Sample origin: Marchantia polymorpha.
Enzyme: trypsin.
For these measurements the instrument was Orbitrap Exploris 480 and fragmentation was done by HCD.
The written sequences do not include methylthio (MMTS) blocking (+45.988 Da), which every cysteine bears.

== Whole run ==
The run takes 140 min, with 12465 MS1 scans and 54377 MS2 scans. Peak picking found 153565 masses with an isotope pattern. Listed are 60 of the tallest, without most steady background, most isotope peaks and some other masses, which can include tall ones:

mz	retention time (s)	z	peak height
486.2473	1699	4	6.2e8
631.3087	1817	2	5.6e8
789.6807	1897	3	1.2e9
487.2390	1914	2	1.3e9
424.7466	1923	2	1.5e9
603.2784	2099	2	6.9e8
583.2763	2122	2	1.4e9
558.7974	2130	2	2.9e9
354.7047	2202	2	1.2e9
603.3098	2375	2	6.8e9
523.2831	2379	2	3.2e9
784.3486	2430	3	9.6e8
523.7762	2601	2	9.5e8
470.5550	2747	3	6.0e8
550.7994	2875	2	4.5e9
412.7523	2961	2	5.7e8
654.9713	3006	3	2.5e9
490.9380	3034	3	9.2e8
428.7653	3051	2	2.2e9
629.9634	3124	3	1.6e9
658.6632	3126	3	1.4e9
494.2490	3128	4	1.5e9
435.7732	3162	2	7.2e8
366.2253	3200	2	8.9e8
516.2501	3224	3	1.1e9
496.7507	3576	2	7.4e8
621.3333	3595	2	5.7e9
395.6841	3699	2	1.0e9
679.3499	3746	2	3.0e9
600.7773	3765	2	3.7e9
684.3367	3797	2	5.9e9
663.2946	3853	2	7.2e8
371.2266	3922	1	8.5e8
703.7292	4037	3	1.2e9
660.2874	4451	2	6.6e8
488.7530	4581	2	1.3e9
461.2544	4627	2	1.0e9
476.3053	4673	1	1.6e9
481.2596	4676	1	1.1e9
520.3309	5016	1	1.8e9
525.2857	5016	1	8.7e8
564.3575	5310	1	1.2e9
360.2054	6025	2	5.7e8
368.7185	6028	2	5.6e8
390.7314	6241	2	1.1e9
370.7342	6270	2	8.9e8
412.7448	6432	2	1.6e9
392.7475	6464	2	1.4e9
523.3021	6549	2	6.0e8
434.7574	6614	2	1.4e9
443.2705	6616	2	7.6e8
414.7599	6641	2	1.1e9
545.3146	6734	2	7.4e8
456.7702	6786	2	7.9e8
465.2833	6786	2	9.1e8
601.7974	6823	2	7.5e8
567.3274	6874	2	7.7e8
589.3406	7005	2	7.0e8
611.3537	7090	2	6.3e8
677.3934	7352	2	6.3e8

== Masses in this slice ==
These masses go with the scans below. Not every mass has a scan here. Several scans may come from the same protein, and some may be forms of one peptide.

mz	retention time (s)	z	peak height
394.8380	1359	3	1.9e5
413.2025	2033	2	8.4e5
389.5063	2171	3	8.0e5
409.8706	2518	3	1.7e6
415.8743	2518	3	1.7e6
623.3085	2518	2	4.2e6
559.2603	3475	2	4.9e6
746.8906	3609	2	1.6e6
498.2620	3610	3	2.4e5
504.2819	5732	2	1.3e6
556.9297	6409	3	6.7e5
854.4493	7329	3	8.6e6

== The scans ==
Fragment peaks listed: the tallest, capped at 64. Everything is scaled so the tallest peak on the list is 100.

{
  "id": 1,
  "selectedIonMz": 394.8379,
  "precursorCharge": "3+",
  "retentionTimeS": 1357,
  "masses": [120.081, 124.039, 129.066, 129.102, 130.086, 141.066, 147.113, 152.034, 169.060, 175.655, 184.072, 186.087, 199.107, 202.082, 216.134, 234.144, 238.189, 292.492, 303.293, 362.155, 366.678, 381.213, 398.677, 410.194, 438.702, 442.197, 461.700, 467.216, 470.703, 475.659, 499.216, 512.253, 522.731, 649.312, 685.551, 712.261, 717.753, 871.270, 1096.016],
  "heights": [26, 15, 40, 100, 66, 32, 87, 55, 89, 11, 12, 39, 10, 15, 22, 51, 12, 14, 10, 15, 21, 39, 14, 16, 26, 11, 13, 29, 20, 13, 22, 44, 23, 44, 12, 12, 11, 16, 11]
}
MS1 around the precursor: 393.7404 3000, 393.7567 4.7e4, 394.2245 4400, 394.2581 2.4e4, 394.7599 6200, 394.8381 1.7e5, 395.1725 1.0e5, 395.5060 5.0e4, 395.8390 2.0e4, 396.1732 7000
Annotated peaks: {"y1": 147.113, "y2": 234.144, "y3": 381.213, "y4": 512.253, "y5": 649.312, "y6²⁺": 398.677, "y7²⁺": 442.197, "y8²⁺": 470.703, "y9²⁺": 499.216, "b2": 186.087, "y1-H2O": 129.102, "y1-NH3": 130.086, "y2-H2O": 216.134, "y6-CH4SO²⁺": 366.678, "y7-CH4SO²⁺": 410.194, "y8-CH4SO²⁺": 438.702, "y8-H2O²⁺": 461.700, "y9-CH4SO²⁺": 467.216, "b2-NH3": 169.060, "int GGS-H2O": 184.072, "int GGS": 202.082, "imm(F)": 120.081}
Rank 1: GQGGSM[+15.9949]HMFSK (very high)
Protein: Pyruvate dehydrogenase E1 component subunit alpha (AXG93_1052s1020, A0A176VU04)

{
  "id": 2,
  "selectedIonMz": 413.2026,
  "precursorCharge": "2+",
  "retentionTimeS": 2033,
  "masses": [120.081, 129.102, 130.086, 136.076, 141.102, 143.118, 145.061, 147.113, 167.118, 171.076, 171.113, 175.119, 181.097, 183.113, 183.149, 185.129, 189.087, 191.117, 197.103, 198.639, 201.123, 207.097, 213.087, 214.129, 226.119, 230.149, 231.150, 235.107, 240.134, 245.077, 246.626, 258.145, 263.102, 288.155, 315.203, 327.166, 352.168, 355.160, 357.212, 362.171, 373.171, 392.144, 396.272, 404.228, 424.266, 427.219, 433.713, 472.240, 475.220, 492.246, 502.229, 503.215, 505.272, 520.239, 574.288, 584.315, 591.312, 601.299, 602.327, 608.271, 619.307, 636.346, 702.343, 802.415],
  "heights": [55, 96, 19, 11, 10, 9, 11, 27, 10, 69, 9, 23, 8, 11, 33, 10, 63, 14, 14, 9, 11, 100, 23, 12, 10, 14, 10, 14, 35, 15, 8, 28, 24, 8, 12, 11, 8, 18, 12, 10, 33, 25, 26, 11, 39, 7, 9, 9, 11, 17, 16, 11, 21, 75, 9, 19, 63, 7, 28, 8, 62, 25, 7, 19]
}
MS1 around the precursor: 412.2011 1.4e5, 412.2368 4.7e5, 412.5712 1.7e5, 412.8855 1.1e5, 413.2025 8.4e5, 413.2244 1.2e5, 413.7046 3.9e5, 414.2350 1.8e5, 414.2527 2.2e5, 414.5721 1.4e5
Annotated peaks: {"y2": 207.097, "b2": 258.145, "b3": 373.171, "b4": 520.239, "b5": 619.307, "y2-H2O": 189.087, "y3-H2O": 288.155, "b2-H2O": 240.134, "b3-H2O": 355.160, "b4-H2O": 502.229, "b4-NH3": 503.215, "b5-H2O": 601.299, "b6-H2O": 702.343, "b6-NH3²⁺": 352.168, "a2": 230.149, "a4": 492.246, "a5": 591.312, "int DFV": 362.171, "int EDF": 392.144, "imm(F)": 120.081}
Rank 1: KEDFVTS (high)
Protein: Pyruvate dehydrogenase E1 component subunit alpha (AXG93_1052s1020, A0A176VU04)

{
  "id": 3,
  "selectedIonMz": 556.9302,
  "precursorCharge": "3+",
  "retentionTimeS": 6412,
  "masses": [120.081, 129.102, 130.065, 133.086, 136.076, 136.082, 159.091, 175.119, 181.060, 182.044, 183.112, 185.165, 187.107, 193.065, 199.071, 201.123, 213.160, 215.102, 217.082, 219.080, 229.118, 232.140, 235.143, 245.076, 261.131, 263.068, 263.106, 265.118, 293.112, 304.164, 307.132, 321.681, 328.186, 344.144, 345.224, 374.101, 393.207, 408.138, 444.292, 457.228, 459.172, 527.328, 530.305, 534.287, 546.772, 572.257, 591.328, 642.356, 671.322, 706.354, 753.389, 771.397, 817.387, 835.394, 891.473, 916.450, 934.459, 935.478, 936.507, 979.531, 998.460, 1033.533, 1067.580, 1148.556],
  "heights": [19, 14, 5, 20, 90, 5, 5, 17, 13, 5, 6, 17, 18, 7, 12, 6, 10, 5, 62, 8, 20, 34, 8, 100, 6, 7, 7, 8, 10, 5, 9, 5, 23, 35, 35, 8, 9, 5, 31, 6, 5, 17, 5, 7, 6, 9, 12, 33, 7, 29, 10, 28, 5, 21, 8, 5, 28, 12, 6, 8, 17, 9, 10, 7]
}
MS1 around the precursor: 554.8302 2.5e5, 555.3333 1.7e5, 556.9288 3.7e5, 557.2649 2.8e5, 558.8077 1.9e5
Annotated peaks: {"y1": 175.119, "y2": 232.140, "y3": 345.224, "y4": 444.292, "y5": 591.328, "y6": 706.354, "y7": 835.394, "y8": 998.460, "b2": 245.076, "b3": 344.144, "b4": 457.228, "b5": 572.257, "b6": 671.322, "y5-CH4SO": 527.328, "y6-CH4SO": 642.356, "y7-CH4SO": 771.397, "y7-H2O": 817.387, "y8-CH4SO": 934.459, "y9-CH4SO": 1033.533, "y10-CH4SO": 1148.556, "a2": 217.082, "int VL-CO": 185.165, "int DV-CO": 187.107, "int EV-CO": 201.123, "int VL": 213.160, "int DV": 215.102, "int EV": 229.118, "int DM[+15.9949]": 263.068, "int YE-CO": 265.118, "int YE": 293.112, "int VLD": 328.186, "int YED": 408.138, "imm(Y)": 136.076}
Rank 1: DEVLDVYEDM[+15.9949]VLGR (very high)
Protein: Pyruvate dehydrogenase E1 component subunit alpha (AXG93_1052s1020, A0A176VU04)

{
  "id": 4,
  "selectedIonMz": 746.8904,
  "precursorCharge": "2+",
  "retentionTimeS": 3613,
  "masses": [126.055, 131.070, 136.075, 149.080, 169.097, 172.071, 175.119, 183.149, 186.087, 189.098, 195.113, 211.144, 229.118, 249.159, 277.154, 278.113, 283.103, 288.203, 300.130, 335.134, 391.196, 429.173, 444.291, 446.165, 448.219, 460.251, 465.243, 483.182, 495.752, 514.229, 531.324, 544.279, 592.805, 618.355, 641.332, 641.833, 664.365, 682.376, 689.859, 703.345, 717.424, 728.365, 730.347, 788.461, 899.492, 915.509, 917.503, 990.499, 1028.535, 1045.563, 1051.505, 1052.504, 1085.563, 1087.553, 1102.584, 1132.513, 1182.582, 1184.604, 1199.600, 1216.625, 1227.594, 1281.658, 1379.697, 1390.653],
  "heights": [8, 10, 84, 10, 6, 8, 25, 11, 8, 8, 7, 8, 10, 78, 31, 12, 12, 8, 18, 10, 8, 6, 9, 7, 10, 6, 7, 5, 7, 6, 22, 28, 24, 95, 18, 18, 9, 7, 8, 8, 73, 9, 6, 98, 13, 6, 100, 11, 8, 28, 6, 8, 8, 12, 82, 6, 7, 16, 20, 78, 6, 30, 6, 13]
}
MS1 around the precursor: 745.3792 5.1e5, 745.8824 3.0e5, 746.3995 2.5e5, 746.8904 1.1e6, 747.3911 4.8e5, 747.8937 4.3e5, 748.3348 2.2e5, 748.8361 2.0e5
Annotated peaks: {"y1": 175.119, "y2": 288.203, "y4": 444.291, "y5": 531.324, "y6": 618.355, "y7": 717.424, "y8": 788.461, "y9": 917.503, "y10": 1045.563, "y11": 1102.584, "y12": 1216.625, "y13": 1379.697, "b2": 277.154, "b3": 391.196, "b4": 448.219, "y9-H2O": 899.492, "y10-NH3": 1028.535, "y11-NH3": 1085.563, "y12-NH3": 1199.600, "a2": 249.159, "int NG": 172.071, "int GQ": 186.087, "int YN": 278.113, "int NGQ": 300.130, "int YNG": 335.134, "int NGQE": 429.173, "imm(Y)": 136.075}
Rank 1: LYNGQEAVSSGVIR (very high)
Protein: Pyruvate dehydrogenase E1 component subunit alpha (AXG93_1052s1020, A0A176VU04)

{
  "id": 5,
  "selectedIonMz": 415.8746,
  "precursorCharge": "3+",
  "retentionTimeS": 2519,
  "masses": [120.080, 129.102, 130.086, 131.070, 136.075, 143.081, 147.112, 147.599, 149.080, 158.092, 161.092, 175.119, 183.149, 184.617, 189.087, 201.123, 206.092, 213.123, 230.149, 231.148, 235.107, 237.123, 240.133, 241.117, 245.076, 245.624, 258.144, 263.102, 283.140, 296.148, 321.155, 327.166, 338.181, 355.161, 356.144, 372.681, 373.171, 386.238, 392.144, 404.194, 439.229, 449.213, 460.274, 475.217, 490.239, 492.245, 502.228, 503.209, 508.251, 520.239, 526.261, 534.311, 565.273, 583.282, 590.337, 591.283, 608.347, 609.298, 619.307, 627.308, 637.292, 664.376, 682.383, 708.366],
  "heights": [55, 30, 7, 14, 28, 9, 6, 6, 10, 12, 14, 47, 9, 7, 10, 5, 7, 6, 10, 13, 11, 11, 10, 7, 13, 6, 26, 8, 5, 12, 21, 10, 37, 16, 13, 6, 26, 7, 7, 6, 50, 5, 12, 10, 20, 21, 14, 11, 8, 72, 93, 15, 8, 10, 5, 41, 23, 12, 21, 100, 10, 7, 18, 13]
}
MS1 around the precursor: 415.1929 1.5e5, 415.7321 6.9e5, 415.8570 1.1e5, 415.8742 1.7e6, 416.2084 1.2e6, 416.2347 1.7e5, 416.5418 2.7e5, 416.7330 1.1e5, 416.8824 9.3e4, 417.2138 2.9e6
Relative to scan 2, this peptide measures about 420.21 Da heavier. Recurring here: scan 2's b2, b3, b4 and b5. Moved by the same mass: that scan's y2 to 627.308 (y5 here).
Annotated peaks: {"y1": 175.119, "y2": 338.181, "y3": 439.229, "y4": 526.261, "y5": 627.308, "b2": 258.144, "b3": 373.171, "b4": 520.239, "b5": 619.307, "b7²⁺": 404.194, "y1-NH3": 158.092, "y2-NH3": 321.155, "y4-H2O": 508.251, "y5-H2O": 609.298, "y6-H2O": 708.366, "b2-H2O": 240.133, "b2-NH3": 241.117, "b3-H2O": 355.161, "b3-NH3": 356.144, "b4-H2O": 502.228, "b4-NH3": 503.209, "a2": 230.149, "a4": 492.245, "int TS-CO": 161.092, "int TS": 189.087, "int VT": 201.123, "int DF-CO": 235.107, "int ED": 245.076, "int DF": 263.102, "int EDF": 392.144, "imm(F)": 120.080, "imm(Y)": 136.075}
Rank 1: KEDFVTSTYR (very high)
Protein: Pyruvate dehydrogenase E1 component subunit alpha (AXG93_1052s1020, A0A176VU04)

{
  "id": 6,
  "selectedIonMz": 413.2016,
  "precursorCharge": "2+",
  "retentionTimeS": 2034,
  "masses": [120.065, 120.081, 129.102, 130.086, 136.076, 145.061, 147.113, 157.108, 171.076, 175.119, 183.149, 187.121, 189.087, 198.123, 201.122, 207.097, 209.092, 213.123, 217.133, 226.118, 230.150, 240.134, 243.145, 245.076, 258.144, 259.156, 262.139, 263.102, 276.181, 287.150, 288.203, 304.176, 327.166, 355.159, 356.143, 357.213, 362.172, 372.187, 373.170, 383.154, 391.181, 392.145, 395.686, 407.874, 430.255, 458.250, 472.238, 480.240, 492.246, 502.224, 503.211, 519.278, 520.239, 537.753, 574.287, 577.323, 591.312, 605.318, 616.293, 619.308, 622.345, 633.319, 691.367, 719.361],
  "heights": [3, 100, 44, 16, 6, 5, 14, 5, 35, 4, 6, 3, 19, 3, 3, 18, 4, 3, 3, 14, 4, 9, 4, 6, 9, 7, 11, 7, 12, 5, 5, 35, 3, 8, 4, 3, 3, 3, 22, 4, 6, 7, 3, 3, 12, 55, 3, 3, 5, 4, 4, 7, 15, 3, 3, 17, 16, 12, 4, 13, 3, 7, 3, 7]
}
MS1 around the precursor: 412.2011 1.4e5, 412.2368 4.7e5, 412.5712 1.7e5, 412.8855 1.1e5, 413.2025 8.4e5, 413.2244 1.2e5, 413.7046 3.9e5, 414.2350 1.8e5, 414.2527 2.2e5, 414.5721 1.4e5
The same precursor as scan 2 and at about the same time. The peaks in common include scan 2's b2, b3, b4, b5 and y2.
Annotated peaks: {"y2": 207.097, "b2": 258.144, "b3": 373.170, "b4": 520.239, "b5": 619.308, "y2-H2O": 189.087, "b2-H2O": 240.134, "b3-H2O": 355.159, "b3-NH3": 356.143, "b4-H2O": 502.224, "b4-NH3": 503.211, "a2": 230.150, "a4": 492.246, "a5": 591.312, "int DFV": 362.172, "int EDF": 392.145, "imm(F)": 120.081}
Rank 1: KEDFVTS (high)
Protein: Pyruvate dehydrogenase E1 component subunit alpha (AXG93_1052s1020, A0A176VU04)

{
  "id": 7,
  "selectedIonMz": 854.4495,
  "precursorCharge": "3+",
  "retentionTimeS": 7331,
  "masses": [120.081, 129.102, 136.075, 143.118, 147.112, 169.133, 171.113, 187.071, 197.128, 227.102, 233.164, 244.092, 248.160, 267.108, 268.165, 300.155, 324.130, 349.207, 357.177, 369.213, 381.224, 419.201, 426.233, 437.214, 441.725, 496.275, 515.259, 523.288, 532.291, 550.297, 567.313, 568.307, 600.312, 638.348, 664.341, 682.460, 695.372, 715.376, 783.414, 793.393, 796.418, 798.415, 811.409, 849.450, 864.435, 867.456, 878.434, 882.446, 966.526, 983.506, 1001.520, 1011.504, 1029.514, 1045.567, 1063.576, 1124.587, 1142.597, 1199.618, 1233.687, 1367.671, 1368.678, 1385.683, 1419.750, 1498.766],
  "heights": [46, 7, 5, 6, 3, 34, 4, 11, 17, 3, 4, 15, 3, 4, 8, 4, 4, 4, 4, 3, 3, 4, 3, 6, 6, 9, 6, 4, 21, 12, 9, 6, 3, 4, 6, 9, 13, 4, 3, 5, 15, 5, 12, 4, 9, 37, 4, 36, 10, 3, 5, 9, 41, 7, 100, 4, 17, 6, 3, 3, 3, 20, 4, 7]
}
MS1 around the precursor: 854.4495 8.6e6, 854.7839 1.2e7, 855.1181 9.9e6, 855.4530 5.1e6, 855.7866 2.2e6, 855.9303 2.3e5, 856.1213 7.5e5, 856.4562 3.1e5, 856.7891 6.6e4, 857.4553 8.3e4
Annotated peaks: {"y1": 147.112, "y2": 248.160, "y3": 349.207, "y4": 496.275, "y5": 567.313, "y6": 638.348, "y7": 695.372, "y8": 796.418, "y9": 867.456, "y10": 966.526, "y11": 1063.576, "y11²⁺": 532.291, "y13": 1233.687, "y15": 1419.750, "b2": 267.108, "b3": 324.130, "b4": 437.214, "b5": 550.297, "b7": 664.341, "b8": 811.409, "b9": 882.446, "b9²⁺": 441.725, "b10": 1029.514, "b10²⁺": 515.259, "b11": 1142.597, "b12": 1199.618, "b12²⁺": 600.312, "b14": 1385.683, "b15": 1498.766, "b16²⁺": 798.415, "y1-H2O": 129.102, "y9-H2O": 849.450, "y11-H2O": 1045.567, "y11-H2O²⁺": 523.288, "b4-H2O": 419.201, "b8-H2O": 793.393, "b9-H2O": 864.435, "b10-H2O": 1011.504, "b11-H2O": 1124.587, "b14-H2O": 1367.671, "a8": 783.414, "a10": 1001.520, "int GL-CO": 143.118, "int PV-CO": 169.133, "int GL": 171.113, "int GE": 187.071, "int PV": 197.128, "int GEG": 244.092, "int GIP": 268.165, "int IGE": 300.155, "int IGEG": 357.177, "int PVAT": 369.213, "int PVATG": 426.233, "imm(F)": 120.081, "b14-H2O+i": 1368.678}
Rank 1: EHGLLGGFAFIGEGIPVATGAAFTTK (very high)
Protein: Pyruvate dehydrogenase E1 component subunit alpha (AXG93_1052s1020, A0A176VU04)

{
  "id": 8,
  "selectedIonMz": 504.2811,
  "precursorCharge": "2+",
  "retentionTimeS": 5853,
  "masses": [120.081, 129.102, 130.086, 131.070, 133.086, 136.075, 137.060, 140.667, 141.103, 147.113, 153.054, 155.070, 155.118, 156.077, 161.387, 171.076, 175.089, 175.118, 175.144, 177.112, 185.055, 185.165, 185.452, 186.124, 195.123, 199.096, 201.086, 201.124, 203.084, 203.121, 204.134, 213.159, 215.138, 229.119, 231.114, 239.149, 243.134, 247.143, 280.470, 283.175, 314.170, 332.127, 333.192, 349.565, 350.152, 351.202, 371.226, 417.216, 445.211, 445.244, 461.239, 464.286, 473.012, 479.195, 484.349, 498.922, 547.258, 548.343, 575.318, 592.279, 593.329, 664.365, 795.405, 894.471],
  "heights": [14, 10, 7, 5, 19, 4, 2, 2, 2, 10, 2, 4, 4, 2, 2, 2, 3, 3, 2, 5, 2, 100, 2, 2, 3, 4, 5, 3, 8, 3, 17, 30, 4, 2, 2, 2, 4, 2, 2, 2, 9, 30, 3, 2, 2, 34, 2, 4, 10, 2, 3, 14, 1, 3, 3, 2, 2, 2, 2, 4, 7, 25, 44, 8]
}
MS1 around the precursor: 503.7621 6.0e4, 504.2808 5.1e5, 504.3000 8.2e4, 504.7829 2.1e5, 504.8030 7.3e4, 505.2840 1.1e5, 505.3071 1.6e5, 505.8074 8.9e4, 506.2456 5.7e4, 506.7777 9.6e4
Annotated peaks: {"y1": 147.113, "y2": 204.134, "y3": 351.202, "y4": 464.286, "y5": 593.329, "y6": 664.365, "y7": 795.405, "y8": 894.471, "b2": 213.159, "y1-H2O": 129.102, "y1-NH3": 130.086, "y2-H2O": 186.124, "y3-H2O": 333.192, "y5-H2O": 575.318, "a2": 185.165, "int MA-CO": 175.089, "int AE": 201.086, "int MA": 203.084, "int VM-CO": 203.121, "int EL-CO": 215.138, "int VM": 231.114, "int EL": 243.134, "int AEL": 314.170, "int MAE": 332.127, "int MAEL": 445.211, "int AELF": 461.239, "imm(F)": 120.081}
Rank 1: LVMAELFGK (very high)
Protein: Pyruvate dehydrogenase E1 component subunit alpha (AXG93_1052s1020, A0A176VU04)

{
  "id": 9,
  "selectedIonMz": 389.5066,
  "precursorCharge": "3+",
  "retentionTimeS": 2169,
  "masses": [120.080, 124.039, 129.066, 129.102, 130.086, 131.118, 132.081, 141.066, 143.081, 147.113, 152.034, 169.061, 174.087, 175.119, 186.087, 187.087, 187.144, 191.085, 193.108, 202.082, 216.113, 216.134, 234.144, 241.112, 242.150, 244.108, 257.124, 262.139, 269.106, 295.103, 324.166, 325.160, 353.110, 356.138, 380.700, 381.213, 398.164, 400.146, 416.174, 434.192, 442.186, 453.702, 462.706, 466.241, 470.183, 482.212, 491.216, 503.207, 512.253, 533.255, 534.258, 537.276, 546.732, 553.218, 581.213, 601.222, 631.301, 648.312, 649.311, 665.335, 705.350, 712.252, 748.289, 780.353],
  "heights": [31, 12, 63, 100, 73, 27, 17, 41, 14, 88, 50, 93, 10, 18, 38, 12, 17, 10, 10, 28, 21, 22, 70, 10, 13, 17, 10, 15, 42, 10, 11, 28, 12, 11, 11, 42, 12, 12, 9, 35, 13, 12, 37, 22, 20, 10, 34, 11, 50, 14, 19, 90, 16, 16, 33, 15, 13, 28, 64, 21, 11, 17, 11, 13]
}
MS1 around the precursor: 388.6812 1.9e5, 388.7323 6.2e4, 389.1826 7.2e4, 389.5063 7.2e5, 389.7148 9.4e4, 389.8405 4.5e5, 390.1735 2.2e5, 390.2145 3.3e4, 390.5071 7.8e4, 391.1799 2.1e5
Against scan 1, the neutral mass is about 15.99 Da lighter. The peaks in common include scan 1's b2, y1, y2, y3, y4 and y5. Shifted by that mass, divided by the ion's charge: scan 1's y7²⁺ to 434.192, y8²⁺ to 462.706, y9²⁺ to 491.216.
Annotated peaks: {"y1": 147.113, "y2": 234.144, "y3": 381.213, "y4": 512.253, "y5": 649.311, "y5²⁺": 325.160, "y6": 780.353, "y7²⁺": 434.192, "y8²⁺": 462.706, "y9²⁺": 491.216, "b2": 186.087, "y1-H2O": 129.102, "y1-NH3": 130.086, "y2-H2O": 216.134, "y5-H2O": 631.301, "y8-H2O²⁺": 453.702, "y9-H2O²⁺": 482.212, "y10-NH3²⁺": 546.732, "b2-NH3": 169.061, "int GGS": 202.082, "int MH-CO": 241.112, "int MH": 269.106, "int SMH": 356.138, "int MHM": 400.146, "int HMF": 416.174, "int HMFS": 503.207, "imm(F)": 120.080}
Rank 1: GQGGSMHMFSK (very high)
Protein: Pyruvate dehydrogenase E1 component subunit alpha (AXG93_1052s1020, A0A176VU04)

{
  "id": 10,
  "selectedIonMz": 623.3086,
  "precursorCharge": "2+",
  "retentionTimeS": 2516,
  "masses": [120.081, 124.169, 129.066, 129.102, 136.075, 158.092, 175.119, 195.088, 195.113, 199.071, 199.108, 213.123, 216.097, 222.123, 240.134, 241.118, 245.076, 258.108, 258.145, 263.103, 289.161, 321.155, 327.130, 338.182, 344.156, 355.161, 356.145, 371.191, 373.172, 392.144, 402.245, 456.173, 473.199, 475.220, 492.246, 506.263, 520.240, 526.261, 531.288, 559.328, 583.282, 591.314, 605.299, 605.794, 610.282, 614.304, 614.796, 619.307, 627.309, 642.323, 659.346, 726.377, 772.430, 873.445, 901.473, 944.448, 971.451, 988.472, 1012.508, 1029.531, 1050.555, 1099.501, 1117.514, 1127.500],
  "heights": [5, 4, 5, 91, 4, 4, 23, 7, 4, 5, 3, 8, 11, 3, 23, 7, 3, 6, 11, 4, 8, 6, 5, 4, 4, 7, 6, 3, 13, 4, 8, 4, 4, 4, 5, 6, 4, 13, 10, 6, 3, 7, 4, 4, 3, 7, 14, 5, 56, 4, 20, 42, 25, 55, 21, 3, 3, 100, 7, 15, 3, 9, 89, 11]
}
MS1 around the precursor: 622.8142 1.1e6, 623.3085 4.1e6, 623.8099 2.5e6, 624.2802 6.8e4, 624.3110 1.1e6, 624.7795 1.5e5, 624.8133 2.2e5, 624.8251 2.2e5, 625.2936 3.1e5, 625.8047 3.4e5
Same neutral mass as scan 5, at another charge and at about the same time. Recurring here: that scan's b2, b3, b4, b5, y1, y2, y4 and y5.
Annotated peaks: {"y1": 175.119, "y2": 338.182, "y4": 526.261, "y5": 627.309, "y6": 726.377, "y7": 873.445, "y8": 988.472, "y9": 1117.514, "b2": 258.145, "b3": 373.172, "b4": 520.240, "b5": 619.307, "y1-NH3": 158.092, "y2-NH3": 321.155, "y5-NH3": 610.282, "y8-NH3": 971.451, "y9-H2O": 1099.501, "b2-H2O": 240.134, "b2-NH3": 241.118, "b3-H2O": 355.161, "b3-NH3": 356.145, "a4": 492.246, "a5": 591.314, "precursor-H2O²⁺": 614.304, "precursor-NH3²⁺": 614.796, "int ED": 245.076, "int DF": 263.103, "int EDF": 392.144, "imm(F)": 120.081, "imm(Y)": 136.075}
Rank 1: KEDFVTSTYR (very high)
Protein: Pyruvate dehydrogenase E1 component subunit alpha (AXG93_1052s1020, A0A176VU04)

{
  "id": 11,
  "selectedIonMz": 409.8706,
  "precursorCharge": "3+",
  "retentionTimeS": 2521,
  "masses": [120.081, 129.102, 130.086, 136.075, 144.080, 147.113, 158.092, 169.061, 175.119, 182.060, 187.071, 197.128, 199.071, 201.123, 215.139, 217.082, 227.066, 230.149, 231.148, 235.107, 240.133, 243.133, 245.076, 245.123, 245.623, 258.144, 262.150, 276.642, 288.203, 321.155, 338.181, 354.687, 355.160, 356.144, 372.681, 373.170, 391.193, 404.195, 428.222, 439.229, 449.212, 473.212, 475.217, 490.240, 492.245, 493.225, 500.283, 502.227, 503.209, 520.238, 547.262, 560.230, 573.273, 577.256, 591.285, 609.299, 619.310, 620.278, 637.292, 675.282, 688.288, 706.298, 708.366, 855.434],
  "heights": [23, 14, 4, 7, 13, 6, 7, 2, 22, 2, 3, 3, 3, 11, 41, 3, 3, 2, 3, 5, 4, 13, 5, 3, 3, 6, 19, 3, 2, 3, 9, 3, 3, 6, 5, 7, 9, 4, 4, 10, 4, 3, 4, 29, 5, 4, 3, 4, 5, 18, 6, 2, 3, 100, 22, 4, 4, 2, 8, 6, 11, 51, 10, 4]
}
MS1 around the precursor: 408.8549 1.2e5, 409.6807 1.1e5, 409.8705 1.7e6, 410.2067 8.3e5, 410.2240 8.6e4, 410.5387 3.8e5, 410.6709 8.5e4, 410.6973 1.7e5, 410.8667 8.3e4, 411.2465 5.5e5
Compared with scan 5, the neutral mass is about 18.01 Da lighter. Shared peaks include that scan's b2, b3, b4, b5, y1, y2 and y3. Moved by the same mass: that scan's y5 to 609.299.
Annotated peaks: {"y1": 175.119, "y2": 338.181, "y3": 439.229, "y5": 609.299, "y6": 708.366, "y6²⁺": 354.687, "y7": 855.434, "y7²⁺": 428.222, "b2": 258.144, "b3": 373.170, "b4": 520.238, "b5": 619.310, "y1-NH3": 158.092, "y2-NH3": 321.155, "y4-H2O": 490.240, "y4-H2O²⁺": 245.623, "y5-H2O": 591.285, "b2-H2O": 240.133, "b3-H2O": 355.160, "b3-NH3": 356.144, "b4-H2O": 502.227, "b4-NH3": 503.209, "a2": 230.149, "a4": 492.245, "precursor-NH3³⁺": 404.195, "imm(F)": 120.081, "imm(Y)": 136.075}
Rank 1: KEDFVTS[-18.0106]TYR (moderate); else KEDFVT[-18.0106]STYR (very low); else KEDFVTST[-18.0106]YR (very low)
Protein: Pyruvate dehydrogenase E1 component subunit alpha (AXG93_1052s1020, A0A176VU04)

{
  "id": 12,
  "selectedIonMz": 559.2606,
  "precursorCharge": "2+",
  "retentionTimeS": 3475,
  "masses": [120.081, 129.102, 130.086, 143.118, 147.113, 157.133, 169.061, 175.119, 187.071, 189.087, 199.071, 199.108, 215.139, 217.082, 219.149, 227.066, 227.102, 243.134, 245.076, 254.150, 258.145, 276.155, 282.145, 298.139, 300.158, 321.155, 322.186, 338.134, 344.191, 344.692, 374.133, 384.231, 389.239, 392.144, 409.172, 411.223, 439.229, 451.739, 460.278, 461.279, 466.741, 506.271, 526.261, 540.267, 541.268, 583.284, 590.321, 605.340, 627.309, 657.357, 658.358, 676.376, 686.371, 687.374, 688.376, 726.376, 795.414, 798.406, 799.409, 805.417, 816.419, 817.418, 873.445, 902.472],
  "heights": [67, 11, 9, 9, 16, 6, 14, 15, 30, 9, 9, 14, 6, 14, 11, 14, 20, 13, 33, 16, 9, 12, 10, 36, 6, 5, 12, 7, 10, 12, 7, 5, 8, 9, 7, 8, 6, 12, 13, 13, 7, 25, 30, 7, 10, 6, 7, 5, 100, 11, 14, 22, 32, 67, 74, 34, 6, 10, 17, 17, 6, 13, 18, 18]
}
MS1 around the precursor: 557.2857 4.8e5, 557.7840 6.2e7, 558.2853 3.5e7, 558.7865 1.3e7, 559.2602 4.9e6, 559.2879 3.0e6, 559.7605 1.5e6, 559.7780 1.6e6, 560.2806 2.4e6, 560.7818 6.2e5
Compared with scan 5, the neutral mass is about 128.10 Da lighter. Recurring here: that scan's y1, y3, y4 and y5. Shifted by that mass: scan 5's b3 to 245.076 (b2 here), b4 to 392.144 (b3 here).
Annotated peaks: {"y1": 175.119, "y3": 439.229, "y4": 526.261, "y5": 627.309, "y6": 726.376, "y7": 873.445, "b2": 245.076, "b3": 392.144, "y2-NH3": 321.155, "b2-H2O": 227.066, "b3-H2O": 374.133, "a2": 217.082, "imm(F)": 120.081}
Rank 1: EDFVTSTYR (very high)
Protein: Pyruvate dehydrogenase E1 component subunit alpha (AXG93_1052s1020, A0A176VU04)
Likely interfering peptide: SEPEAVPSFR, 2+, precursor 559.78. Ions: y2 322.186, y4 506.271, y5 605.340, y6 676.376, y7 805.417, y8 902.472

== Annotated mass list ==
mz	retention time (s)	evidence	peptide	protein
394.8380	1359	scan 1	GQGGSM[+15.9949]HMFSK	Pyruvate dehydrogenase E1 component subunit alpha (A0A176VU04)
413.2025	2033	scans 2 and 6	KEDFVTS	Pyruvate dehydrogenase E1 component subunit alpha (A0A176VU04)
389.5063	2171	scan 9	GQGGSMHMFSK	Pyruvate dehydrogenase E1 component subunit alpha (A0A176VU04)
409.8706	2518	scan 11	KEDFVTS[-18.0106]TYR (site uncertain)	Pyruvate dehydrogenase E1 component subunit alpha (A0A176VU04)
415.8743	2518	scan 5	KEDFVTSTYR	Pyruvate dehydrogenase E1 component subunit alpha (A0A176VU04)
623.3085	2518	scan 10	KEDFVTSTYR	Pyruvate dehydrogenase E1 component subunit alpha (A0A176VU04)
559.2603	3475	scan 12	EDFVTSTYR	Pyruvate dehydrogenase E1 component subunit alpha (A0A176VU04)
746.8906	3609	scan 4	LYNGQEAVSSGVIR	Pyruvate dehydrogenase E1 component subunit alpha (A0A176VU04)
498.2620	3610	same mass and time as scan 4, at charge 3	LYNGQEAVSSGVIR	Pyruvate dehydrogenase E1 component subunit alpha (A0A176VU04)
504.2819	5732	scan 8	LVMAELFGK	Pyruvate dehydrogenase E1 component subunit alpha (A0A176VU04)
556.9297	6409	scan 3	DEVLDVYEDM[+15.9949]VLGR	Pyruvate dehydrogenase E1 component subunit alpha (A0A176VU04)
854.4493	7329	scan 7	EHGLLGGFAFIGEGIPVATGAAFTTK	Pyruvate dehydrogenase E1 component subunit alpha (A0A176VU04)

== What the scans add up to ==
- Scans 1, 2, 3, 4, 5, 6, 7, 8, 9, 10, 11 and 12: 8 peptides of Pyruvate dehydrogenase E1 component subunit alpha (AXG93_1052s1020, A0A176VU04). These scans cover residues 88-101, 122-135, 139-148, 162-170 and 177-213 of its 435 residues.